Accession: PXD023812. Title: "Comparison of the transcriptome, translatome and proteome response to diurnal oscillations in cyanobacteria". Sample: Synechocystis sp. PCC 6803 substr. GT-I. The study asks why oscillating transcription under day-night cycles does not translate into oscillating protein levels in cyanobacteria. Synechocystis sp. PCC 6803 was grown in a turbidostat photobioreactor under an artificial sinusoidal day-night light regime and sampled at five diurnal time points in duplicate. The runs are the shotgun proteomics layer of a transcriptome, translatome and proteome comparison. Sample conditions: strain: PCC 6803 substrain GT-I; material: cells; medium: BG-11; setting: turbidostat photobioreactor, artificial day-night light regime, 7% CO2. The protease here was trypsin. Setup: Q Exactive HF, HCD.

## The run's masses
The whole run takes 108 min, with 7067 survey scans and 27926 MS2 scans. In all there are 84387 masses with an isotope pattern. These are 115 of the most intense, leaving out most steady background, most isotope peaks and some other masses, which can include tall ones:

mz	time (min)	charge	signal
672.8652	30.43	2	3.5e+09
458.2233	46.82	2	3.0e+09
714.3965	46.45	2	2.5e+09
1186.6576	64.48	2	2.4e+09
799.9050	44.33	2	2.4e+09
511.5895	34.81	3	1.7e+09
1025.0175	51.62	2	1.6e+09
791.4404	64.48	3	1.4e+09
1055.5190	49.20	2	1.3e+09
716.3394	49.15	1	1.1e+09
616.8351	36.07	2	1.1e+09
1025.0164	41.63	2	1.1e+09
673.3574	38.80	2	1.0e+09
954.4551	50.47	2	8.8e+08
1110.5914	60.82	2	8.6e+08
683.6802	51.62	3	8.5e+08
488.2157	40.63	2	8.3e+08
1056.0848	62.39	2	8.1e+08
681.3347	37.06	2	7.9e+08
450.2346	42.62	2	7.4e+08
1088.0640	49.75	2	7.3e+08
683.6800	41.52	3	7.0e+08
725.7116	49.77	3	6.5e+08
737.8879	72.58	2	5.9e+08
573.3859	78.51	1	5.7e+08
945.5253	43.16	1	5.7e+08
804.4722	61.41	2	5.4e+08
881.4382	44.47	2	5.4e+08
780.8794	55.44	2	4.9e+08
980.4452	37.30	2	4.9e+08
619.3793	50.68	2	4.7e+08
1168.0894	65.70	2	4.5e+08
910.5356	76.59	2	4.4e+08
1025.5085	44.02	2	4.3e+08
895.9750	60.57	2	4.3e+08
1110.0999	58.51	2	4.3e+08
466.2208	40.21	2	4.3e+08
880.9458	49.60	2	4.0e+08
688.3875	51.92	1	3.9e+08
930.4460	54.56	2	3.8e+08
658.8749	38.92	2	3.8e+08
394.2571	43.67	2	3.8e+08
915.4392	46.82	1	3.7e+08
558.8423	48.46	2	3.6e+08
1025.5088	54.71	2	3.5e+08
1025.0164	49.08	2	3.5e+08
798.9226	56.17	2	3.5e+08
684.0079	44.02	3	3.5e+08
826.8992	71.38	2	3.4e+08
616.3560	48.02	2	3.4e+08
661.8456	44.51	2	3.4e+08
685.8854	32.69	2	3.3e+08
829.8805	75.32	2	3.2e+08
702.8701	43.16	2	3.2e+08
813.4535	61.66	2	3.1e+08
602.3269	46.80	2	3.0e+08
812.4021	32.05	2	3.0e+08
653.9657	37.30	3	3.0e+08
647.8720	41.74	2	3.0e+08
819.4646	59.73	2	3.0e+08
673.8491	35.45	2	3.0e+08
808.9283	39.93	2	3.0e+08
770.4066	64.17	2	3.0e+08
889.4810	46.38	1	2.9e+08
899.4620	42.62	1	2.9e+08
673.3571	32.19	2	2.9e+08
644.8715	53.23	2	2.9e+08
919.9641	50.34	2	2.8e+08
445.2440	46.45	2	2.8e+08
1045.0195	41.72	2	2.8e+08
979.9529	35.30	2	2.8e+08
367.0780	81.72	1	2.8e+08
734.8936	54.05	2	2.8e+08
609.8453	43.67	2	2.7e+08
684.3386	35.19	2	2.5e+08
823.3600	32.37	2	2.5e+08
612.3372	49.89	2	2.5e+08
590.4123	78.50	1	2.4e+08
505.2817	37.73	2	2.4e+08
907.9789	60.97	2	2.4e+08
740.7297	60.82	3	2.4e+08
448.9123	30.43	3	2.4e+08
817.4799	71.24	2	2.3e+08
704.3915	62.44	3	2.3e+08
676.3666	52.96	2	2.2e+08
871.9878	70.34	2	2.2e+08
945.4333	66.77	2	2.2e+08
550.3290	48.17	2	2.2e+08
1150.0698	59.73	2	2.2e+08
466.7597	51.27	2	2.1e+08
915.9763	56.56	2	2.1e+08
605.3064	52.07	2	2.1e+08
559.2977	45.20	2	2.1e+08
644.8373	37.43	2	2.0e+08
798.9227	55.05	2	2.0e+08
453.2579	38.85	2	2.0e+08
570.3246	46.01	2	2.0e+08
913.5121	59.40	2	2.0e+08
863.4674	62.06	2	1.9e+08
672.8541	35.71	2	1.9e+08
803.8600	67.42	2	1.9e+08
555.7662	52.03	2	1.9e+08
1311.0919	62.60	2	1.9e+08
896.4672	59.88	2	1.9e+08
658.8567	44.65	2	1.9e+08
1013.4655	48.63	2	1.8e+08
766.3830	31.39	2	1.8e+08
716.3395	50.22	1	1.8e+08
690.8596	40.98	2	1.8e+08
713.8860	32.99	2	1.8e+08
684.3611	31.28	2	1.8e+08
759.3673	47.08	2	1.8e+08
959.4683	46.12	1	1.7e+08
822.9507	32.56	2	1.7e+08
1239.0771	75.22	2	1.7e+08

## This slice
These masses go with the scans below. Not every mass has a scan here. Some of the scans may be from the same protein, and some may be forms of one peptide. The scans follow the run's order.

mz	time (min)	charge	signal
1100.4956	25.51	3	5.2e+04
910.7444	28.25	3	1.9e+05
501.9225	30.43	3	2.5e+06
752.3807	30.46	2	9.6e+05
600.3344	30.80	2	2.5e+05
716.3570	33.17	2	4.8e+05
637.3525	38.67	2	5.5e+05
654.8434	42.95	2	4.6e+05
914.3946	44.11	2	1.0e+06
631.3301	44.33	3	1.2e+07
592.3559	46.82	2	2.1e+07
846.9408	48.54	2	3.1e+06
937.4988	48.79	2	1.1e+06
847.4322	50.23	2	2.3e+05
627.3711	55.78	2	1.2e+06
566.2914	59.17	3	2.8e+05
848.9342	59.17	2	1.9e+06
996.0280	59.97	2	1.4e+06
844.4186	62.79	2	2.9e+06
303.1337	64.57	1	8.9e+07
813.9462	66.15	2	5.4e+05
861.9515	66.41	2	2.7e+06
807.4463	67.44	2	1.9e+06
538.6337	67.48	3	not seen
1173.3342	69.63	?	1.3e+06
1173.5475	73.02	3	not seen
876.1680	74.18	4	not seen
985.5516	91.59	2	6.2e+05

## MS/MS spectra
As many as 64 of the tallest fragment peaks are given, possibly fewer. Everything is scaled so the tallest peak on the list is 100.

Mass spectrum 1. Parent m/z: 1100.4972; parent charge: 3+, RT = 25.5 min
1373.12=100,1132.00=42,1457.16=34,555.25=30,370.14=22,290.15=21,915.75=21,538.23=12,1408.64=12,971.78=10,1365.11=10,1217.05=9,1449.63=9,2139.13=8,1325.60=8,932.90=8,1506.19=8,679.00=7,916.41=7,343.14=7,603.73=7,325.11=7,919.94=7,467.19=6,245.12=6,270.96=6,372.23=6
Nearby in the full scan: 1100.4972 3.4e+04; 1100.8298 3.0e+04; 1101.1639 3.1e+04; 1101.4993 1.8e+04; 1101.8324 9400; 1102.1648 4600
Putative IDs:
#1 SGGANPAPGSAAVPVSN(+0.98)NTSNSSPSSSGNRSPN(+0.98)DR: uncertain
Source protein: N-acetylmuramoyl-L-alanine amidase (amiA, P73736), if the peptide is right
Peaks accounted for:
mz,ion
290.15,y2
916.41,y8
932.90,y18++
1132.00,y22++
1217.05,y24++
1373.12,y28++
1408.64,y29++
1457.16,y30++
555.25,b7
370.14,b5-NH3
467.19,b6-NH3
538.23,b7-NH3

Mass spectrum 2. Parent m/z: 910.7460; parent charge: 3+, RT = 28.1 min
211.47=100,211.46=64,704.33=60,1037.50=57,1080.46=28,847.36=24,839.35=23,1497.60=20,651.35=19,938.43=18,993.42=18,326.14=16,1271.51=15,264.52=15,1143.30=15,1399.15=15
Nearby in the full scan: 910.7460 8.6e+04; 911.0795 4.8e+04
Putative IDs:
#1 SGGANPAPGSAAVPVSN(+0.98)NTSN(+0.98)SSPSSSGNR: outside chance
#2 SGGANPAPGSAAVPVSNN(+0.98)TSN(+0.98)SSPSSSGNR: outside chance
Source protein: N-acetylmuramoyl-L-alanine amidase (amiA, P73736), if the peptide is right
Fragments explained for the leading candidate:
mz,ion
704.33,y7
993.42,y10
1080.46,y11
1497.60,y15
847.36,y17++
938.43,b12
1037.50,b13

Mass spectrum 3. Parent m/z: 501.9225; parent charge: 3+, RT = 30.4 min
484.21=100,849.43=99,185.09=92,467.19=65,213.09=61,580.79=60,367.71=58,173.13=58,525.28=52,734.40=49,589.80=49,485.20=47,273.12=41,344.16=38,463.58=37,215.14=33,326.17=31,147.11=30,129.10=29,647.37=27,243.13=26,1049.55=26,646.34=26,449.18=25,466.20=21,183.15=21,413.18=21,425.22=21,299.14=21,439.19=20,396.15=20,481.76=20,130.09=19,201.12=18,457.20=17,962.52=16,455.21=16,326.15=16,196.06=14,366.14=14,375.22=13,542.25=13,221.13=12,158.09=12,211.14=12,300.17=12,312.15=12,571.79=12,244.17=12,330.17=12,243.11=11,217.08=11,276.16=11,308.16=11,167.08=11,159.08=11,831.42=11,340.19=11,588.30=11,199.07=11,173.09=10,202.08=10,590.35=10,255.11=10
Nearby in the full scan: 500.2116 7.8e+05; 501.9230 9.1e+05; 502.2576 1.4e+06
Putative IDs:
#1 DPLESIDSGSKVEK: secure
Source protein: Magnesium-chelatase subunit ChlI (chlI, P51634)
Peaks accounted for:
mz,ion
147.11,y1
276.16,y2
375.22,y3
590.35,y5
647.37,y6
734.40,y7
367.71,y7++
849.43,y8
425.22,y8++
962.52,y9
481.76,y9++
1049.55,y10
525.28,y10++
589.80,y11++
646.34,y12++
463.58,y13+++
213.09,b2
326.17,b3
455.21,b4
542.25,b5
129.10,y1-H2O
130.09,y1-NH3
831.42,y8-H2O
580.79,y11-H2O++
308.16,b3-H2O
185.09,a2
173.13,internal-SI-CO
183.15,internal-PL-CO
199.07,internal-ES-H2O
201.12,internal-SI
211.14,internal-PL
215.14,internal-LE-CO
217.08,internal-ES
243.13,internal-LE
312.15,internal-LES-H2O
330.17,internal-LES
340.19,internal-PLE

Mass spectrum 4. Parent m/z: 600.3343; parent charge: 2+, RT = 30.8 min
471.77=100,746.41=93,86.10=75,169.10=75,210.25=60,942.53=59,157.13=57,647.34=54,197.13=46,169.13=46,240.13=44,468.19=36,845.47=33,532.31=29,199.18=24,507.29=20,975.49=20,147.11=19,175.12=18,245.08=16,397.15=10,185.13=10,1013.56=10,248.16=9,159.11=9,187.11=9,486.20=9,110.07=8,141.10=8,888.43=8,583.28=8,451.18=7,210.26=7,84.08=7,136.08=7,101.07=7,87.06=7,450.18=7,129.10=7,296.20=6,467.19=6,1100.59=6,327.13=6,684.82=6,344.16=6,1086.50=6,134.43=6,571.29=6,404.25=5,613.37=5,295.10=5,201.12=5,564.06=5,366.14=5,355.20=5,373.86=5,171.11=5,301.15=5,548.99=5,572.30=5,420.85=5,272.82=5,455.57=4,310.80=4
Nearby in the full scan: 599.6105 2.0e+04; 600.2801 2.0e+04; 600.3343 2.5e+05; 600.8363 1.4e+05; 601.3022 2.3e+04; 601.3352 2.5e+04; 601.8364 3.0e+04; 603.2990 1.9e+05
Putative IDs:
#1 VSAPVVN(+0.98)QSGIK: secure
Source protein: WD repeat-containing protein slr1409 (slr1409, P73594)
Peaks accounted for:
mz,ion
147.11,y1
404.25,y4
532.31,y5
647.34,y6
746.41,y7
845.47,y8
942.53,y9
471.77,y9++
1013.56,y10
507.29,y10++
1100.59,y11
187.11,b2
355.20,b4
129.10,y1-H2O
169.10,b2-H2O
240.13,b3-H2O
159.11,a2
169.13,internal-PV-CO
171.11,internal-GI
197.13,internal-PV
296.20,internal-PVV
84.08,immonium K-NH3
86.10,immonium L/I
101.07,immonium Q

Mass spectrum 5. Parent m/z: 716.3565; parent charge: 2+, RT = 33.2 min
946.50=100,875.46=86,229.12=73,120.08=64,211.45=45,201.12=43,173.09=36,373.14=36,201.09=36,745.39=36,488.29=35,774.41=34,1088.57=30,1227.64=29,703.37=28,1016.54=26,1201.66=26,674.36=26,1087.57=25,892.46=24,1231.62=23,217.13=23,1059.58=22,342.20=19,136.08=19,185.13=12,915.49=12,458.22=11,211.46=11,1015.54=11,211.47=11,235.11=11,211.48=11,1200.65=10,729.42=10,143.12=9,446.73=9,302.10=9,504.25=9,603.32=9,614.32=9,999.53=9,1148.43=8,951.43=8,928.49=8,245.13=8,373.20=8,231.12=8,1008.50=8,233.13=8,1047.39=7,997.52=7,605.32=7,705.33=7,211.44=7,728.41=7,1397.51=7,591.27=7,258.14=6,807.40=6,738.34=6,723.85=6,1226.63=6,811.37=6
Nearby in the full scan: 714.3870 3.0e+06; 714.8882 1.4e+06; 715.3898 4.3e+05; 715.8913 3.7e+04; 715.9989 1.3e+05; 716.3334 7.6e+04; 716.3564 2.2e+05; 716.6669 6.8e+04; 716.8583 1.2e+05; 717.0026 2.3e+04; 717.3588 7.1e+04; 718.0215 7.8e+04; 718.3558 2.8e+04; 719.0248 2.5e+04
Putative IDs:
#1 AEGDLATANEALTR: probable
Source protein: Slr1270 protein (slr1270, P74182)
Peaks accounted for:
mz,ion
703.37,y6
774.41,y7
875.46,y8
946.50,y9
1059.58,y10
1231.62,y12
201.09,b2
373.14,b4
928.49,y9-H2O
173.09,a2
302.10,internal-EGD

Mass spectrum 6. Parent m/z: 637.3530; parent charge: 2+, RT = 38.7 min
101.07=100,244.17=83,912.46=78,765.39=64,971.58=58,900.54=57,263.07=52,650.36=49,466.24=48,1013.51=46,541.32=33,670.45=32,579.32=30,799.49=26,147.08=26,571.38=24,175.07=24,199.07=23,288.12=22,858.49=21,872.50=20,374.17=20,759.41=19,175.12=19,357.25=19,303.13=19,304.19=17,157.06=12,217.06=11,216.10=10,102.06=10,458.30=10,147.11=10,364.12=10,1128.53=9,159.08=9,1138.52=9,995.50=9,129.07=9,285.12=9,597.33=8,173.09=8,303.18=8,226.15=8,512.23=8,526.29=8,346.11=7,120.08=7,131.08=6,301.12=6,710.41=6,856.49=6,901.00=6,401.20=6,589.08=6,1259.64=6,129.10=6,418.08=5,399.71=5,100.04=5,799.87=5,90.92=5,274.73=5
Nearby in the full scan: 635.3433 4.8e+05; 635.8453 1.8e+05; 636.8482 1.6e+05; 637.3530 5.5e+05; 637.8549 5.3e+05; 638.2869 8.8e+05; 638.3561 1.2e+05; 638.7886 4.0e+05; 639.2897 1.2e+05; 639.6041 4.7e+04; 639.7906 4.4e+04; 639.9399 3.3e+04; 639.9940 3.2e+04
Putative IDs:
#1 SSQATEVLTLPK: secure
Source protein: Sll1938 protein (sll1938, P73083)
Peaks accounted for:
mz,ion
147.11,y1
244.17,y2
357.25,y3
458.30,y4
571.38,y5
670.45,y6
799.49,y7
900.54,y8
971.58,y9
175.07,b2
303.13,b3
374.17,b4
129.10,y1-H2O
226.15,y2-H2O
541.32,y10-H2O++
157.06,b2-H2O
285.12,b3-H2O
1013.51,b10-NH3
147.08,a2
401.20,internal-ATEV
101.07,immonium Q
102.06,immonium E
Apparently also in the isolation window: M(+15.99)DTFDAIYQR/2 at m/z 638.29, with y1 175.12, b2 263.07, y2 303.18, b3 364.12, y3 466.24, y4 579.32, y5 650.36, y6 765.39, y7 912.46, y9 1128.53

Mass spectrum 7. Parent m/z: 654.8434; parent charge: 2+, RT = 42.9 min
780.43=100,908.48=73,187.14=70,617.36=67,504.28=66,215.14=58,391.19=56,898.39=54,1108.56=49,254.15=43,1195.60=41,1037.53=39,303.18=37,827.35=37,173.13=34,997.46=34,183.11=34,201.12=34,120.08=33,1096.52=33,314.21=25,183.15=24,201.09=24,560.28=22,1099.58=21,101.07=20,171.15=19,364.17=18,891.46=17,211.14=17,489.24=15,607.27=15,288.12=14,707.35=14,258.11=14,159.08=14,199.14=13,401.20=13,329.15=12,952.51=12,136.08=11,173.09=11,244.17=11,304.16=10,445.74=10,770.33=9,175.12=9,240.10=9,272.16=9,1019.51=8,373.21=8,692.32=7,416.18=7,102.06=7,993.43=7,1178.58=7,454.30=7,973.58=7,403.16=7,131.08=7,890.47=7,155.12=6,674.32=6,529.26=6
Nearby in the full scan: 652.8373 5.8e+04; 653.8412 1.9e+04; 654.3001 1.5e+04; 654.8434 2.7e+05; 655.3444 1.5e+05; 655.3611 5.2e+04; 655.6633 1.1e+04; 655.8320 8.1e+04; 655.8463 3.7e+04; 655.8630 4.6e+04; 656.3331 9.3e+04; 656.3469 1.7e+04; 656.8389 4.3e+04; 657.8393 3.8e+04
Putative IDs:
#1 LSAEQYLLSRE: secure
Source protein: Sll0911 protein (sll0911, P74320)
Peaks accounted for:
mz,ion
304.16,y2
391.19,y3
504.28,y4
617.36,y5
780.43,y6
908.48,y7
1037.53,y8
1108.56,y9
1195.60,y10
201.12,b2
272.16,b3
401.20,b4
529.26,b5
692.32,b6
890.47,y7-H2O
891.46,y7-NH3
445.74,y7-H2O++
1019.51,y8-H2O
1178.58,y10-NH3
183.11,b2-H2O
254.15,b3-H2O
674.32,b6-H2O
173.13,a2
244.17,a3
373.21,a4
131.08,internal-SA-CO
159.08,internal-SA
173.09,internal-AE-CO
201.09,internal-AE
240.10,internal-EQ-H2O
258.11,internal-EQ
288.12,internal-SAE
329.15,internal-AEQ
416.18,internal-SAEQ
101.07,immonium Q
102.06,immonium E
136.08,immonium Y
Apparently also in the isolation window: TIVVAGYGWC(+57.02)GK/2 at m/z 655.83, with b2 215.14, b3 314.21, y3 364.17, y5 607.27, y6 770.33, y7 827.35, y8 898.39, y9 997.46, y10 1096.52

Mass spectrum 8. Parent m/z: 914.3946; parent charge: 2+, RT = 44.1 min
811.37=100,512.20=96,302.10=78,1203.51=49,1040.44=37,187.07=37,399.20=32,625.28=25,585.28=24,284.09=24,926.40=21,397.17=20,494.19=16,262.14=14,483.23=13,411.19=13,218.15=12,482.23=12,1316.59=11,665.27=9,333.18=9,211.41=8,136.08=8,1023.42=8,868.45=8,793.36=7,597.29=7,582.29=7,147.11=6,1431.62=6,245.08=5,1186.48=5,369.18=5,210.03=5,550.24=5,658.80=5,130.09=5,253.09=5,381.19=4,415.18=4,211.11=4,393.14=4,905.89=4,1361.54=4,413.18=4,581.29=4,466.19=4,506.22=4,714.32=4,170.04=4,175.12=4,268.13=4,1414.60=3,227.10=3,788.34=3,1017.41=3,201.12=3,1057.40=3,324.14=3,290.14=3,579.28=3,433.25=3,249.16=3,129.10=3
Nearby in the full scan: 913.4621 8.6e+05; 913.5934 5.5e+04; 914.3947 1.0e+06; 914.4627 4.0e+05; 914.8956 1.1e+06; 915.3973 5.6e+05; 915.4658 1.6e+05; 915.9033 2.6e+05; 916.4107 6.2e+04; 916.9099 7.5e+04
Putative IDs:
#1 (-17.03)-QVGEDLYNDPEWHDK: secure
Source protein: Slr0765 protein (slr0765, Q55987)
Peaks accounted for:
mz,ion
147.11,y1
262.14,y2
399.20,y3
585.28,y4
714.32,y5
811.37,y6
926.40,y7
1040.44,y8
1203.51,y9
1316.59,y10
658.80,y10++
1431.62,y11
211.11,b2
268.13,b3
397.17,b4
512.20,b5
625.28,b6
788.34,b7
1017.41,b9
129.10,y1-H2O
130.09,y1-NH3
381.19,y3-H2O
793.36,y6-H2O
1023.42,y8-NH3
1186.48,y9-NH3
1414.60,y11-NH3
494.19,b5-H2O
369.18,a4
597.29,a6
905.89,parent-NH3++
187.07,internal-GE
227.10,internal-PE
245.08,internal-ED
253.09,internal-HD
284.09,internal-GED-H2O
302.10,internal-GED
324.14,internal-WH
393.14,internal-YND
413.18,internal-PEW
415.18,internal-GEDL
506.22,internal-DLYN
550.24,internal-PEWH
665.27,internal-PEWHD
136.08,immonium Y

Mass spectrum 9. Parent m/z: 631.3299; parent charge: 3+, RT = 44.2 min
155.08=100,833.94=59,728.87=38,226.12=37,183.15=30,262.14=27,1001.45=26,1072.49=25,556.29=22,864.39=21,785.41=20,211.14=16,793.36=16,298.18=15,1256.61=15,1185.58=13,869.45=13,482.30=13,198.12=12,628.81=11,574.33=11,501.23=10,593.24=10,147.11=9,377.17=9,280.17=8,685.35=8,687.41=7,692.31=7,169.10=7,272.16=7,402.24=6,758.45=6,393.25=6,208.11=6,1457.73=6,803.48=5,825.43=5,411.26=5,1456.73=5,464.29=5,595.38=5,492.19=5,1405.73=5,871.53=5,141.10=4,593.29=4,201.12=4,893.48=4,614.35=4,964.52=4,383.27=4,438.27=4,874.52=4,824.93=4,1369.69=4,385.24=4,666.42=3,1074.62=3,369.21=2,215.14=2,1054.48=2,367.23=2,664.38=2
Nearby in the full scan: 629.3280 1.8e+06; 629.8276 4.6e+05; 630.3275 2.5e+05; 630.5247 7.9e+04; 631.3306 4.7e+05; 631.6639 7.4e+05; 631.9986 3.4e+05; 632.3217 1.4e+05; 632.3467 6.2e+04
Putative IDs:
#1 GPAPLSLALAHATVTDDDK: secure
Source protein: Cytochrome b6-f complex iron-sulfur subunit 2 (petC2, P26290)
Peaks accounted for:
mz,ion
147.11,y1
262.14,y2
377.17,y3
492.19,y4
593.24,y5
692.31,y6
793.36,y7
864.39,y8
1001.45,y9
501.23,y9++
1072.49,y10
1185.58,y11
593.29,y11++
1256.61,y12
628.81,y12++
1369.69,y13
685.35,y13++
1456.73,y14
728.87,y14++
785.41,y15++
833.94,y16++
556.29,y16+++
869.45,y17++
155.08,b2
226.12,b3
1054.48,y10-H2O
824.93,y16-H2O++
208.11,b3-H2O
198.12,a3
141.10,internal-PA-CO
169.10,internal-PA
183.15,internal-PL-CO
201.12,internal-LS
211.14,internal-PL
272.16,internal-SLA
280.17,internal-PLS-H2O
298.18,internal-PLS
369.21,internal-APLS
385.24,internal-LSLA
411.26,internal-PLSL
482.30,internal-PLSLA
595.38,internal-PLSLAL
825.43,y16-H2O++ isotope
1457.73,y14 isotope

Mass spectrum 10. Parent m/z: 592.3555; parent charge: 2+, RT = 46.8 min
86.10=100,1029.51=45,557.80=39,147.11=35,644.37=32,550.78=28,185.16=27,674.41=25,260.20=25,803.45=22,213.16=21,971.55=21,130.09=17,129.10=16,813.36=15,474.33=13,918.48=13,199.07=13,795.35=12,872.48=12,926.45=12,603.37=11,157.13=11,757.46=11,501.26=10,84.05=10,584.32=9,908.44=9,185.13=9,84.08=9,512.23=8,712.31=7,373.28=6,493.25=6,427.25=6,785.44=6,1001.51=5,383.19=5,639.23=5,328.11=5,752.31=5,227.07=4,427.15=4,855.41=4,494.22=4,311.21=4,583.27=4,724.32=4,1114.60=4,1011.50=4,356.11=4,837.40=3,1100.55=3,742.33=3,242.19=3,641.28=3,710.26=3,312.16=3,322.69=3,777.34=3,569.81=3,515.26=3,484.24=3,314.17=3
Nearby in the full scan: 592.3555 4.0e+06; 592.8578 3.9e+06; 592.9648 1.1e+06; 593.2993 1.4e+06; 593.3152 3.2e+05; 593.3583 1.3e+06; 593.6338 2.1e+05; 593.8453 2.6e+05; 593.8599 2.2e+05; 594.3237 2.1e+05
Putative IDs:
#1 IVVDLPGTTLR: probable
Source protein: N-acetylmuramoyl-L-alanine amidase (amiA, P73736)
Peaks accounted for:
mz,ion
644.37,y6
322.69,y6++
757.46,y7
872.48,y8
971.55,y9
213.16,b2
427.25,b4
185.16,a2
314.17,internal-VVD
383.19,internal-DLPG
86.10,immonium L/I

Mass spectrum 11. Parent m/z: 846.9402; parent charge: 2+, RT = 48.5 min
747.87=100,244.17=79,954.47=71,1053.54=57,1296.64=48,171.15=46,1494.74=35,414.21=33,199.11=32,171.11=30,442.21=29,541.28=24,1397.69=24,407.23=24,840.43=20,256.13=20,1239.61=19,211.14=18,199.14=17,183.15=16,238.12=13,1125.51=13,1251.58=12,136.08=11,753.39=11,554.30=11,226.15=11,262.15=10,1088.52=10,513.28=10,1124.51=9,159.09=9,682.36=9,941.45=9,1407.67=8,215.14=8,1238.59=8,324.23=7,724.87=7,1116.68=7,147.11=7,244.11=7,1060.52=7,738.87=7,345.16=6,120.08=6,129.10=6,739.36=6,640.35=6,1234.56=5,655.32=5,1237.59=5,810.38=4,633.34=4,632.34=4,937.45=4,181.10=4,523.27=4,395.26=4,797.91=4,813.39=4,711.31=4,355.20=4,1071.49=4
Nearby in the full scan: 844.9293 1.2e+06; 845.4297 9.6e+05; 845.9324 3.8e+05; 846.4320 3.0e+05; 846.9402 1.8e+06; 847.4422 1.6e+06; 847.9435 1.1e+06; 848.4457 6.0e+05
Putative IDs:
#1 VVPTGWVNSAQFYPK: secure
Source protein: WD repeat-containing protein slr1409 (slr1409, P73594)
Peaks accounted for:
mz,ion
147.11,y1
244.17,y2
407.23,y3
554.30,y4
682.36,y5
753.39,y6
840.43,y7
954.47,y8
1053.54,y9
1239.61,y10
1296.64,y11
1397.69,y12
1494.74,y13
747.87,y13++
199.14,b2
640.35,b6
129.10,y1-H2O
226.15,y2-H2O
937.45,y8-NH3
738.87,y13-H2O++
739.36,y13-NH3++
171.15,a2
171.11,internal-PT-CO
181.10,internal-PT-H2O
199.11,internal-PT
238.12,internal-PTG-H2O
244.11,internal-GW
256.13,internal-PTG
345.16,internal-TGW
355.20,internal-VPTG
442.21,internal-PTGW
541.28,internal-PTGWV
655.32,internal-PTGWVN
120.08,immonium F
136.08,immonium Y
159.09,immonium W

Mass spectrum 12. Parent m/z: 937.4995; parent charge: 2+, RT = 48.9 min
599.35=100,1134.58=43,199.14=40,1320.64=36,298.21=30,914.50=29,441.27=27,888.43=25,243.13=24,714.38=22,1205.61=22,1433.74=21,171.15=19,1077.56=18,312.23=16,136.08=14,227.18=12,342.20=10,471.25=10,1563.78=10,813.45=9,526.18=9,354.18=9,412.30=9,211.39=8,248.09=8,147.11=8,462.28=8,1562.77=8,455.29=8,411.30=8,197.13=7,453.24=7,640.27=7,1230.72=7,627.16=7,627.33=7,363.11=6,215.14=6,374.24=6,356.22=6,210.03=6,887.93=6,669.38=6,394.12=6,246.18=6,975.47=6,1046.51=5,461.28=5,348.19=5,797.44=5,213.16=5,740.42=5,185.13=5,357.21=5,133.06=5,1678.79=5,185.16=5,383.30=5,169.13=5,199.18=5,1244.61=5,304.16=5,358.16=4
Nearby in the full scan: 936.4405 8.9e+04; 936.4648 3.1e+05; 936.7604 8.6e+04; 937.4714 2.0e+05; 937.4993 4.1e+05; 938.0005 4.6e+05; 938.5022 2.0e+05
Putative IDs:
#1 VVIELDAGYTVDPQQVK: secure
Source protein: N-acetylmuramoyl-L-alanine amidase (amiA, P73736)
Peaks accounted for:
mz,ion
147.11,y1
246.18,y2
374.24,y3
599.35,y5
714.38,y6
813.45,y7
914.50,y8
1077.56,y9
1134.58,y10
1205.61,y11
1320.64,y12
1433.74,y13
1562.77,y14
199.14,b2
312.23,b3
441.27,b4
669.38,b6
740.42,b7
797.44,b8
357.21,y3-NH3
171.15,a2
185.16,internal-VI-CO
213.16,internal-VI
215.14,internal-IE-CO
243.13,internal-IE
342.20,internal-VIE
354.18,internal-PQQ
356.22,internal-IEL
358.16,internal-ELD
453.24,internal-PQQV
455.29,internal-VIEL
471.25,internal-IELD
136.08,immonium Y
1563.78,y14 isotope

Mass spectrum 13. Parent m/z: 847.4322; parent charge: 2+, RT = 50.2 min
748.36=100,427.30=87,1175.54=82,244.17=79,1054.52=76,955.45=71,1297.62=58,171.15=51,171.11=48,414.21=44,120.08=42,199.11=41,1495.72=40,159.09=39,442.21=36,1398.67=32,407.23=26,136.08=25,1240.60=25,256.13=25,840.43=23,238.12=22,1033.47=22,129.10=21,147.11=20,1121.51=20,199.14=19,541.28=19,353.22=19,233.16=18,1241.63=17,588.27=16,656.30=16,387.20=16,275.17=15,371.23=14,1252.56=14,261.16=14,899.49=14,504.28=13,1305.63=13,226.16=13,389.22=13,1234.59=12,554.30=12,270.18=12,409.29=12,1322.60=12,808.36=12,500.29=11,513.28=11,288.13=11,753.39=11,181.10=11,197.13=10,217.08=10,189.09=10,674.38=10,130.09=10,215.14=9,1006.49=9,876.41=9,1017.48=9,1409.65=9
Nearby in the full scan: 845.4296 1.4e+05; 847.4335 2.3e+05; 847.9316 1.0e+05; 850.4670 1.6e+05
Compared with scan 11, the neutral mass is about 0.98 Da heavier. Recurring here: that scan's b2, y1, y2, y3, y4, y6 and y7. Moved by the same mass: scan 11's y8 to 955.45, y9 to 1054.52, y10 to 1240.60, y11 to 1297.62, y12 to 1398.67.
Putative IDs:
#1 VVPTGWVN(+0.98)SAQFYPK: secure
Source protein: WD repeat-containing protein slr1409 (slr1409, P73594)
Peaks accounted for:
mz,ion
147.11,y1
244.17,y2
407.23,y3
554.30,y4
753.39,y6
840.43,y7
955.45,y8
1054.52,y9
1240.60,y10
1297.62,y11
1398.67,y12
1495.72,y13
748.36,y13++
199.14,b2
129.10,y1-H2O
130.09,y1-NH3
226.16,y2-H2O
389.22,y3-H2O
171.15,a2
171.11,internal-PT-CO
181.10,internal-PT-H2O
197.13,internal-VP
199.11,internal-PT
238.12,internal-PTG-H2O
256.13,internal-PTG
442.21,internal-PTGW
541.28,internal-PTGWV
656.30,internal-PTGWVN(+0.98)
120.08,immonium F
136.08,immonium Y
159.09,immonium W

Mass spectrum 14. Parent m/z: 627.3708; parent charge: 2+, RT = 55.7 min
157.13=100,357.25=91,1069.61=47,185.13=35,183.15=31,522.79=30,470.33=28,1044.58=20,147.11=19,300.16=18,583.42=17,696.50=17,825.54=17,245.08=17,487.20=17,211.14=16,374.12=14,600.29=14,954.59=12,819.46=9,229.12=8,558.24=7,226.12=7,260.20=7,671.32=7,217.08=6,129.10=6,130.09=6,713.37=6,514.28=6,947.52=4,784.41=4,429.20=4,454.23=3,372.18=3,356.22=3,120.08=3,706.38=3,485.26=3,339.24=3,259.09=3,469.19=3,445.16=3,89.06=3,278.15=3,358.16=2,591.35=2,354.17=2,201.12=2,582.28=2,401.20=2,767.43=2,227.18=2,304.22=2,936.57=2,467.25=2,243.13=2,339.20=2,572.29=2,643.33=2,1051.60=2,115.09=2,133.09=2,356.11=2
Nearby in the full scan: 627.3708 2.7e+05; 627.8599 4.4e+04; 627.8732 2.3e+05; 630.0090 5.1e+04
Putative IDs:
#1 ALDEEILLPLK: secure
Source protein: Slr0626 protein (slr0626, Q55870)
Peaks accounted for:
mz,ion
147.11,y1
260.20,y2
357.25,y3
470.33,y4
583.42,y5
696.50,y6
825.54,y7
954.59,y8
1069.61,y9
185.13,b2
300.16,b3
429.20,b4
558.24,b5
671.32,b6
784.41,b7
129.10,y1-H2O
130.09,y1-NH3
339.24,y3-H2O
936.57,y8-H2O
1051.60,y9-H2O
157.13,a2
401.20,a4
643.33,a6
183.15,internal-LP-CO
201.12,internal-LD-CO
211.14,internal-LP
217.08,internal-DE-CO
227.18,internal-IL
229.12,internal-LD
243.13,internal-EI
245.08,internal-DE
259.09,internal-EE
354.17,internal-EEI-H2O
356.11,internal-DEE-H2O
356.22,internal-EIL
358.16,internal-LDE
372.18,internal-EEI
374.12,internal-DEE
485.26,internal-EEIL
487.20,internal-LDEE

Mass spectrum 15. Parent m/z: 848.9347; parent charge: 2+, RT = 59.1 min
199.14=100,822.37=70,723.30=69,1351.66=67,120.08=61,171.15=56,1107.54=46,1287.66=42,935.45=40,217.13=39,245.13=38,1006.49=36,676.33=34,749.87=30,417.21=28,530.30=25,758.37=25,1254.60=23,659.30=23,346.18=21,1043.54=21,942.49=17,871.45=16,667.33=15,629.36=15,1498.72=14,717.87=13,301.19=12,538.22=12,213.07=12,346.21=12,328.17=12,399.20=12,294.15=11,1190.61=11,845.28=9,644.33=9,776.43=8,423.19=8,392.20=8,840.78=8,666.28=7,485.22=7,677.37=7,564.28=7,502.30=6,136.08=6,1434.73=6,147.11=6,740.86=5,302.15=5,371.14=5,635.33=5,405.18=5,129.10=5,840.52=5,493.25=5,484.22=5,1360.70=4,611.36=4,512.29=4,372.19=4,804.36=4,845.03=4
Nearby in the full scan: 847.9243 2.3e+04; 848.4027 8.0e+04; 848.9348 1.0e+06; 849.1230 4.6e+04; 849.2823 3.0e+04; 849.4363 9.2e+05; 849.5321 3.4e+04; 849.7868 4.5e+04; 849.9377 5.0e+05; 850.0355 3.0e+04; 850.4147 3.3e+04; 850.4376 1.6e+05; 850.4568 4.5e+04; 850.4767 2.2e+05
Putative IDs:
#1 VVFPFTAIVGQDEM(+15.99)K: secure
Source protein: Magnesium-chelatase subunit ChlI (chlI, P51634)
Peaks accounted for:
mz,ion
147.11,y1
294.15,y2
423.19,y3
538.22,y4
666.28,y5
723.30,y6
822.37,y7
935.45,y8
1006.49,y9
1107.54,y10
1254.60,y11
1351.66,y12
676.33,y12++
1498.72,y13
749.87,y13++
199.14,b2
346.21,b3
129.10,y1-H2O
405.18,y3-H2O
659.30,y6-CH4SO
758.37,y7-CH4SO
804.36,y7-H2O
871.45,y8-CH4SO
942.49,y9-CH4SO
1043.54,y10-CH4SO
1190.61,y11-CH4SO
1287.66,y12-CH4SO
644.33,y12-CH4SO++
667.33,y12-H2O++
1434.73,y13-CH4SO
717.87,y13-CH4SO++
740.86,y13-H2O++
171.15,a2
217.13,internal-FP-CO
245.13,internal-FP
328.17,internal-PFT-H2O
346.18,internal-PFT
392.20,internal-FPF
417.21,internal-PFTA
493.25,internal-FPFT
530.30,internal-PFTAI
629.36,internal-PFTAIV
120.08,immonium F

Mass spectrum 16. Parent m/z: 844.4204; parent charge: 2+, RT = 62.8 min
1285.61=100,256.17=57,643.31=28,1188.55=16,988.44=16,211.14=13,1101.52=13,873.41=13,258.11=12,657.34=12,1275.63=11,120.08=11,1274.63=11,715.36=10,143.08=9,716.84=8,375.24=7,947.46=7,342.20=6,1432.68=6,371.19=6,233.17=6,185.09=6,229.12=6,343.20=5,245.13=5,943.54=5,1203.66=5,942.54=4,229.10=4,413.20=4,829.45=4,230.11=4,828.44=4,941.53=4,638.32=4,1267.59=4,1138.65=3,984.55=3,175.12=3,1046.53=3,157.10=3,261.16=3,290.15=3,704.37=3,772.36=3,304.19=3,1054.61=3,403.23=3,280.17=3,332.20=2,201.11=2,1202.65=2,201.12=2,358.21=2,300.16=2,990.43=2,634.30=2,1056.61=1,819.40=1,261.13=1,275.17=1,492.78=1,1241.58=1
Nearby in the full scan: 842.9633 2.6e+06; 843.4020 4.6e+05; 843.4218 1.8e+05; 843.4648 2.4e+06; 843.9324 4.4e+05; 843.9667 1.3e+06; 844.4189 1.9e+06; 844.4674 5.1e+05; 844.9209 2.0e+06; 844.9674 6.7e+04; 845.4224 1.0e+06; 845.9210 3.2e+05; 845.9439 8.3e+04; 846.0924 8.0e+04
Putative IDs:
#1 AALFPSLDTDFTFSR: secure
Source protein: Slr1270 protein (slr1270, P74182)
Peaks accounted for:
mz,ion
175.12,y1
657.34,y5
772.36,y6
873.41,y7
988.44,y8
1101.52,y9
1188.55,y10
1285.61,y11
643.31,y11++
1432.68,y12
716.84,y12++
143.08,b2
256.17,b3
403.23,b4
1267.59,y11-H2O
634.30,y11-H2O++
375.24,a4
157.10,internal-PS-CO
185.09,internal-PS
201.12,internal-SL
229.12,internal-LD
233.17,internal-LF-CO
245.13,internal-FP
261.16,internal-LF
332.20,internal-ALF
358.21,internal-LFP
413.20,internal-PSLD
120.08,immonium F
Apparently also in the isolation window: AADLIM(+15.99)ILLPDEVQK/2 at m/z 842.96, with b3 258.11, y2 275.17, b4 371.19, y6 715.36, y7 828.44, y8 941.53, y9 1054.61

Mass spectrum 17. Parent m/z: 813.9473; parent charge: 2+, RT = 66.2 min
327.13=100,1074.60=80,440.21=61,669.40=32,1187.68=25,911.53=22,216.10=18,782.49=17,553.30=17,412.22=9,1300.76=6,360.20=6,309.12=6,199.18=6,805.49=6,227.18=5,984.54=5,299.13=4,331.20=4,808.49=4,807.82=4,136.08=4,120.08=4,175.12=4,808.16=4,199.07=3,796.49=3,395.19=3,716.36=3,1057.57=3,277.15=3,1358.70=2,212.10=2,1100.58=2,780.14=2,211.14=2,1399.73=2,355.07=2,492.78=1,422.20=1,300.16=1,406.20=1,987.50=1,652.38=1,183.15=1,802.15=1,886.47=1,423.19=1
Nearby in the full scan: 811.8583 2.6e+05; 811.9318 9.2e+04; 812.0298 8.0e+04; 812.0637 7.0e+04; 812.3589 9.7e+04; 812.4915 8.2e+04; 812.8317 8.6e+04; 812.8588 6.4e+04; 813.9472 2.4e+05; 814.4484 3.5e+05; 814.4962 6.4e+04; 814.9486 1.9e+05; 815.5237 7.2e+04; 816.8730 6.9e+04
Putative IDs:
#1 (+26.02)-DGQLIYELPLVNAR: probable
Source protein: WD repeat-containing protein slr1409 (slr1409, P73594)
Peaks accounted for:
mz,ion
175.12,y1
360.20,y3
669.40,y6
782.49,y7
911.53,y8
1074.60,y9
1187.68,y10
1300.76,y11
199.07,b2
327.13,b3
440.21,b4
553.30,b5
716.36,b6
652.38,y6-NH3
1057.57,y9-NH3
309.12,b3-H2O
422.20,b4-H2O
423.19,b4-NH3
299.13,a3
412.22,a4
183.15,internal-LP-CO
199.18,internal-LI-CO
211.14,internal-LP
227.18,internal-LI
277.15,internal-IY
406.20,internal-IYE
136.08,immonium Y

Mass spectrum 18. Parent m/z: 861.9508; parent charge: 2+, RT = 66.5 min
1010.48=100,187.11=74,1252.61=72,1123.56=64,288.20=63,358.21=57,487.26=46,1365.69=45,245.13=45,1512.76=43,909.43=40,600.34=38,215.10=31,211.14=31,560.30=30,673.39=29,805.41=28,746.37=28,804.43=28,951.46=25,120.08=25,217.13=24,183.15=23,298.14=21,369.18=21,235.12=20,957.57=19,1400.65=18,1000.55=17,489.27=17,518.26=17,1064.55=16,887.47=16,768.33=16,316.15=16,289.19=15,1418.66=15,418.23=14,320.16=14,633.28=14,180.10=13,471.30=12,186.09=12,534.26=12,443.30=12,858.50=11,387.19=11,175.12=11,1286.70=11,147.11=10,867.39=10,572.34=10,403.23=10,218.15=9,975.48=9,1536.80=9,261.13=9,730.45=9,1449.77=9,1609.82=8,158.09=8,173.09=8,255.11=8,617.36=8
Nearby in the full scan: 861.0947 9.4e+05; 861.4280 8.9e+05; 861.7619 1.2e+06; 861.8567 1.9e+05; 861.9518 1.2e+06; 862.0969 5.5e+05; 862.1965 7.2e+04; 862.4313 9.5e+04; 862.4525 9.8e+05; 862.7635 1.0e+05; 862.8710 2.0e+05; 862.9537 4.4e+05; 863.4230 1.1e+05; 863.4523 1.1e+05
Putative IDs:
#1 IPFLEITYLDDDLR: secure
Source protein: Slr1024 protein (slr1024, P73135)
Peaks accounted for:
mz,ion
175.12,y1
288.20,y2
403.23,y3
518.26,y4
633.28,y5
746.37,y6
909.43,y7
1010.48,y8
1123.56,y9
1252.61,y10
1365.69,y11
1512.76,y12
1609.82,y13
805.41,y13++
211.14,b2
358.21,b3
471.30,b4
600.34,b5
158.09,y1-NH3
183.15,a2
443.30,a4
572.34,a5
217.13,internal-PF-CO
245.13,internal-PF
487.26,internal-PFLE
120.08,immonium F
Apparently also in the isolation window: DVTAFVPHTYDATVLM(+15.99)MLAAEAAK/3 at m/z 861.09, with y1 147.11, b2 215.10, y2 218.15, y3 289.19, b3 316.15, b4 387.19, y4 418.23, y5 489.27, b5 534.26, y6 560.30, y7 673.39, y8 804.43, y9 951.46, y10 1064.55, b13 1418.66

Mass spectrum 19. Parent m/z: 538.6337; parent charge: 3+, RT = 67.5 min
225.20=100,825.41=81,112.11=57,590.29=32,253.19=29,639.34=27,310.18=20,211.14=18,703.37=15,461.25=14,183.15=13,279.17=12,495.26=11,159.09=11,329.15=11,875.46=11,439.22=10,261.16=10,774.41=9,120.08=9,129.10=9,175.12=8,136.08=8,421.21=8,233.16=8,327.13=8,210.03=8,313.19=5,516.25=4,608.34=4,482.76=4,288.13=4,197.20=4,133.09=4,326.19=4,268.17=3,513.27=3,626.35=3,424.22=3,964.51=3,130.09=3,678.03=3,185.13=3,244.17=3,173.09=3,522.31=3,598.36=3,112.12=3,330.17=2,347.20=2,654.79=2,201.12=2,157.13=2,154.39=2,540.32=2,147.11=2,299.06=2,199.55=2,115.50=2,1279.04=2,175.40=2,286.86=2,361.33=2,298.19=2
Putative IDs:
#1 EAIQALLTAIENTAR: secure
Source protein: Sll0318 protein (sll0318, Q57473)
Peaks accounted for:
mz,ion
175.12,y1
347.20,y3
461.25,y4
590.29,y5
703.37,y6
774.41,y7
875.46,y8
513.27,b5
626.35,b6
424.22,b4-H2O
495.26,b5-H2O
608.34,b6-H2O
173.09,a2
598.36,a6

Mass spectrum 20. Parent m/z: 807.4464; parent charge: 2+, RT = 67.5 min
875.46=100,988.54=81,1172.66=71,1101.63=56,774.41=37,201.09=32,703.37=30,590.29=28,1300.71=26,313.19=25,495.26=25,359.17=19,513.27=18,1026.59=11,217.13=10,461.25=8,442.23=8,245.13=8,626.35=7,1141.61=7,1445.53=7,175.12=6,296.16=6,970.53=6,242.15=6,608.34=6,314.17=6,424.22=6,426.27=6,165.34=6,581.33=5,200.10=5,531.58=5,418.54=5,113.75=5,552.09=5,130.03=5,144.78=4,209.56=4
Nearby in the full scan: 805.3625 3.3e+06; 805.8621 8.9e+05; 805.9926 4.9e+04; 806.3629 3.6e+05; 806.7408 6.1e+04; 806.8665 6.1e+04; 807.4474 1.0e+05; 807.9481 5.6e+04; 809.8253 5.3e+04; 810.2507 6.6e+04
Same neutral mass as scan 19, in a different charge state and at about the same time. The peaks in common include scan 19's b5, b6, y1, y4, y5, y6, y7 and y8.
Putative IDs:
#1 EAIQALLTAIENTAR: secure
Source protein: Sll0318 protein (sll0318, Q57473)
Peaks accounted for:
mz,ion
175.12,y1
461.25,y4
590.29,y5
703.37,y6
774.41,y7
875.46,y8
988.54,y9
1101.63,y10
1172.66,y11
1300.71,y12
201.09,b2
314.17,b3
442.23,b4
513.27,b5
626.35,b6
970.53,y9-H2O
296.16,b3-H2O
424.22,b4-H2O
495.26,b5-H2O
608.34,b6-H2O
200.10,internal-QA
242.15,internal-IQ
313.19,internal-AIQ
426.27,internal-IQAL

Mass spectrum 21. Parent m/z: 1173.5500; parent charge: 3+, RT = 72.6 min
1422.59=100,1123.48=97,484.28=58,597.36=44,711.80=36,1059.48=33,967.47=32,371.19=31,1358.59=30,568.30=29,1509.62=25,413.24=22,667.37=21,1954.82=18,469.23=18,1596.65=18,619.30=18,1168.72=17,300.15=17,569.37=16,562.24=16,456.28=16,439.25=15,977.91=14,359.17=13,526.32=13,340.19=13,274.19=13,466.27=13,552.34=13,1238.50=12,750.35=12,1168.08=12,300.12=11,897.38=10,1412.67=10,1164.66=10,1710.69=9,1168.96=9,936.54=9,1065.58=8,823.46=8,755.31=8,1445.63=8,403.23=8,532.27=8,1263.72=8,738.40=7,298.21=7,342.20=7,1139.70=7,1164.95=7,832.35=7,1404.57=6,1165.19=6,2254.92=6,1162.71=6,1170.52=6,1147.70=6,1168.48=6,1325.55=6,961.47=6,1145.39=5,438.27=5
Putative IDs:
#1 ALADLLPEIEVVANDPFNSSPSDPEM(+15.99)MSEEVR picked at isotope +1: probable
Source protein: Magnesium-chelatase subunit ChlI (chlI, P51634)
Peaks accounted for:
mz,ion
274.19,y2
403.23,y3
532.27,y4
619.30,y5
750.35,y6
897.38,y7
1123.48,y9
562.24,y9++
1238.50,y10
1422.59,y12
711.80,y12++
1509.62,y13
755.31,y13++
1596.65,y14
1710.69,y15
1954.82,y17
977.91,y17++
2254.92,y20
371.19,b4
484.28,b5
597.36,b6
823.46,b8
936.54,b9
1065.58,b10
1164.66,b11
1263.72,b12
1059.48,y9-CH4SO
1358.59,y12-CH4SO
1404.57,y12-H2O
1445.63,y13-CH4SO
466.27,b5-H2O
456.28,a5
569.37,a6
300.12,internal-PSD
300.15,internal-LAD
340.19,internal-LPE
342.20,internal-DLL
359.17,internal-PFN
413.24,internal-LADL
439.25,internal-DLLP
469.23,internal-PEIE
568.30,internal-PEIEV
667.37,internal-PEIEVV

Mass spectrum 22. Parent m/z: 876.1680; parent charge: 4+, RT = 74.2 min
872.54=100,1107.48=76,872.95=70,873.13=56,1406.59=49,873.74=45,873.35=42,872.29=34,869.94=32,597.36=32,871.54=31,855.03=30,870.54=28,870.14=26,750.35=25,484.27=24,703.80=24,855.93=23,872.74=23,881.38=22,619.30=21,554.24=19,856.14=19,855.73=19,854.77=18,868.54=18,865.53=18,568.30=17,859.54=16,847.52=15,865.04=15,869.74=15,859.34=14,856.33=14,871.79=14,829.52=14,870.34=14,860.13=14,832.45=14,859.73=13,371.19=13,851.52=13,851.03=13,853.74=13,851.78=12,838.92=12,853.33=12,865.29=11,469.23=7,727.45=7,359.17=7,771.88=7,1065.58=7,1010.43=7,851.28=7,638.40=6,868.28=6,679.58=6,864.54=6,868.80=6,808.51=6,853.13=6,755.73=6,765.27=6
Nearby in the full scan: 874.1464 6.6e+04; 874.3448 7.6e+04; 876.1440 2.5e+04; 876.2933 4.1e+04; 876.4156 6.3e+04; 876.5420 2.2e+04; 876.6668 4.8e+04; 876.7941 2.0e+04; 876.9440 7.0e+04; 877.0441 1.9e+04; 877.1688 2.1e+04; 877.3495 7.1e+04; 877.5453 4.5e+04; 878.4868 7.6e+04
Putative IDs:
#1 ALADLLPEIEVVANDPFNSSPSDPEMMSEEVR: probable
Source protein: Magnesium-chelatase subunit ChlI (chlI, P51634)
Peaks accounted for:
mz,ion
619.30,y5
750.35,y6
881.38,y7
1010.43,y8
1107.48,y9
554.24,y9++
1406.59,y12
703.80,y12++
371.19,b4
484.27,b5
597.36,b6
1065.58,b10
359.17,internal-PFN
469.23,internal-PEIE
568.30,internal-PEIEV

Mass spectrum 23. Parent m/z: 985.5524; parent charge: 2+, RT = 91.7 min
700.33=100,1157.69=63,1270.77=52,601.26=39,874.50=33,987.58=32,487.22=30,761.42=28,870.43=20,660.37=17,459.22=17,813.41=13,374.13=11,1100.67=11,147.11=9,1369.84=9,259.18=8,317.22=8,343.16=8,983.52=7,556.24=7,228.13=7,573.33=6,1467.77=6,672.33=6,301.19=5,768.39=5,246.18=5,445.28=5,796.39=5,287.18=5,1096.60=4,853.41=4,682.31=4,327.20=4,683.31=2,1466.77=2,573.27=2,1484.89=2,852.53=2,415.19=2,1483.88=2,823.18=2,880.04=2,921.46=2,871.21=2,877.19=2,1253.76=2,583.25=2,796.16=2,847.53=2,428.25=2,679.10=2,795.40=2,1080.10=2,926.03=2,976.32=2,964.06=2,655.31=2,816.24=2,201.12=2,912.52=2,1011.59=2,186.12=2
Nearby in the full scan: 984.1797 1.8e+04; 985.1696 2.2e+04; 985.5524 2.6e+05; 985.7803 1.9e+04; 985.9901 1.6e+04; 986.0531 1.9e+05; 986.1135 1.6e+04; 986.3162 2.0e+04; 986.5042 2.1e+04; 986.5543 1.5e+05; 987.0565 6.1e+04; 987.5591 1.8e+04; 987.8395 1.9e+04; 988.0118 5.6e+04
Putative IDs:
#1 (-17.03)-QFDLNVLGLLLTSQQAVK: secure
Source protein: Sll5079 protein (sll5079, Q6ZEQ1)
Peaks accounted for:
mz,ion
147.11,y1
246.18,y2
317.22,y3
445.28,y4
573.33,y5
660.37,y6
761.42,y7
874.50,y8
987.58,y9
1100.67,y10
1157.69,y11
1270.77,y12
1369.84,y13
1483.88,y14
374.13,b3
487.22,b4
601.26,b5
700.33,b6
813.41,b7
870.43,b8
983.52,b9
1096.60,b10
428.25,y4-NH3
1253.76,y12-NH3
583.25,b5-H2O
682.31,b6-H2O
683.31,b6-NH3
795.40,b7-H2O
796.39,b7-NH3
853.41,b8-NH3
459.22,a4
573.27,a5
672.33,a6
228.13,internal-LN
327.20,internal-LNV
343.16,internal-DLN
415.19,internal-SQQA
1484.89,y14 isotope

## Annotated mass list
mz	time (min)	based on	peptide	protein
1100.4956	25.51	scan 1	SGGANPAPGSAAVPVSN(+0.98)NTSNSSPSSSGNRSPN(+0.98)DR (only a guess)	amiA, if the peptide is right
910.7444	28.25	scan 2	SGGANPAPGSAAVPVSN(+0.98)NTSN(+0.98)SSPSSSGNR (only a guess)	amiA, if the peptide is right
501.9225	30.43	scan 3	DPLESIDSGSKVEK	chlI
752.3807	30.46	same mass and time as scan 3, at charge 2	DPLESIDSGSKVEK	chlI
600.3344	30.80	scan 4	VSAPVVN(+0.98)QSGIK	slr1409
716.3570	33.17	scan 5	AEGDLATANEALTR	Slr1270 protein (P74182)
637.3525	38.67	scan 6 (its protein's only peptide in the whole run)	SSQATEVLTLPK	Sll1938 protein (P73083) (rests on one peptide)
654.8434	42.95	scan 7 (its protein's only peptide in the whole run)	LSAEQYLLSRE	Sll0911 protein (P74320) (rests on one peptide)
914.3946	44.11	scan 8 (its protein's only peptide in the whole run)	(-17.03)-QVGEDLYNDPEWHDK	Slr0765 protein (Q55987) (rests on one peptide)
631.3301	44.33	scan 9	GPAPLSLALAHATVTDDDK	petC2
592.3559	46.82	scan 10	IVVDLPGTTLR	amiA
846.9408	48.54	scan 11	VVPTGWVNSAQFYPK	slr1409
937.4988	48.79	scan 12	VVIELDAGYTVDPQQVK	amiA
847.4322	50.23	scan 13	VVPTGWVN(+0.98)SAQFYPK	slr1409
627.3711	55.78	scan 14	ALDEEILLPLK	Slr0626 protein (Q55870)
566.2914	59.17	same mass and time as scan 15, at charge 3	VVFPFTAIVGQDEM(+15.99)K	chlI
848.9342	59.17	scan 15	VVFPFTAIVGQDEM(+15.99)K	chlI
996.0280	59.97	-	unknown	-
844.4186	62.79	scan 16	AALFPSLDTDFTFSR	Slr1270 protein (P74182)
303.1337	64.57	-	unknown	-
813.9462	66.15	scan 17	(+26.02)-DGQLIYELPLVNAR	slr1409
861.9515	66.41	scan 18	IPFLEITYLDDDLR	Slr1024 protein (P73135)
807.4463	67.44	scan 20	EAIQALLTAIENTAR	Sll0318 protein (Q57473)
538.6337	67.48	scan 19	EAIQALLTAIENTAR	Sll0318 protein (Q57473)
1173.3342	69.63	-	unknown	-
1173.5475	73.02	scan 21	ALADLLPEIEVVANDPFNSSPSDPEM(+15.99)MSEEVR picked at isotope +1	chlI
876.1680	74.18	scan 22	ALADLLPEIEVVANDPFNSSPSDPEMMSEEVR	chlI
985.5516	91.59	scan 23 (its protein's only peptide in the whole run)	(-17.03)-QFDLNVLGLLLTSQQAVK	Sll5079 protein (Q6ZEQ1) (rests on one peptide)

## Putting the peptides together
- Scans 3, 15, 21 and 22: 3 peptides of Magnesium-chelatase subunit ChlI (chlI, P51634). These scans cover residues 14-28, 59-90 and 332-345 of its 357 residues.
- Scans 4, 11, 13 and 17: 3 peptides of WD repeat-containing protein slr1409 (slr1409, P73594). These scans cover residues 27-38, 251-265 and 284-297 of its 326 residues.
- Scans 5 and 16: 2 peptides of Slr1270 protein (slr1270, P74182). These scans cover residues 136-150 and 277-290 of its 526 residues.
- Scans 10 and 12: 2 peptides of N-acetylmuramoyl-L-alanine amidase (amiA, P73736). These scans cover residues 59-69 and 96-112 of its 649 residues. Scans 1 and 2 may belong here too.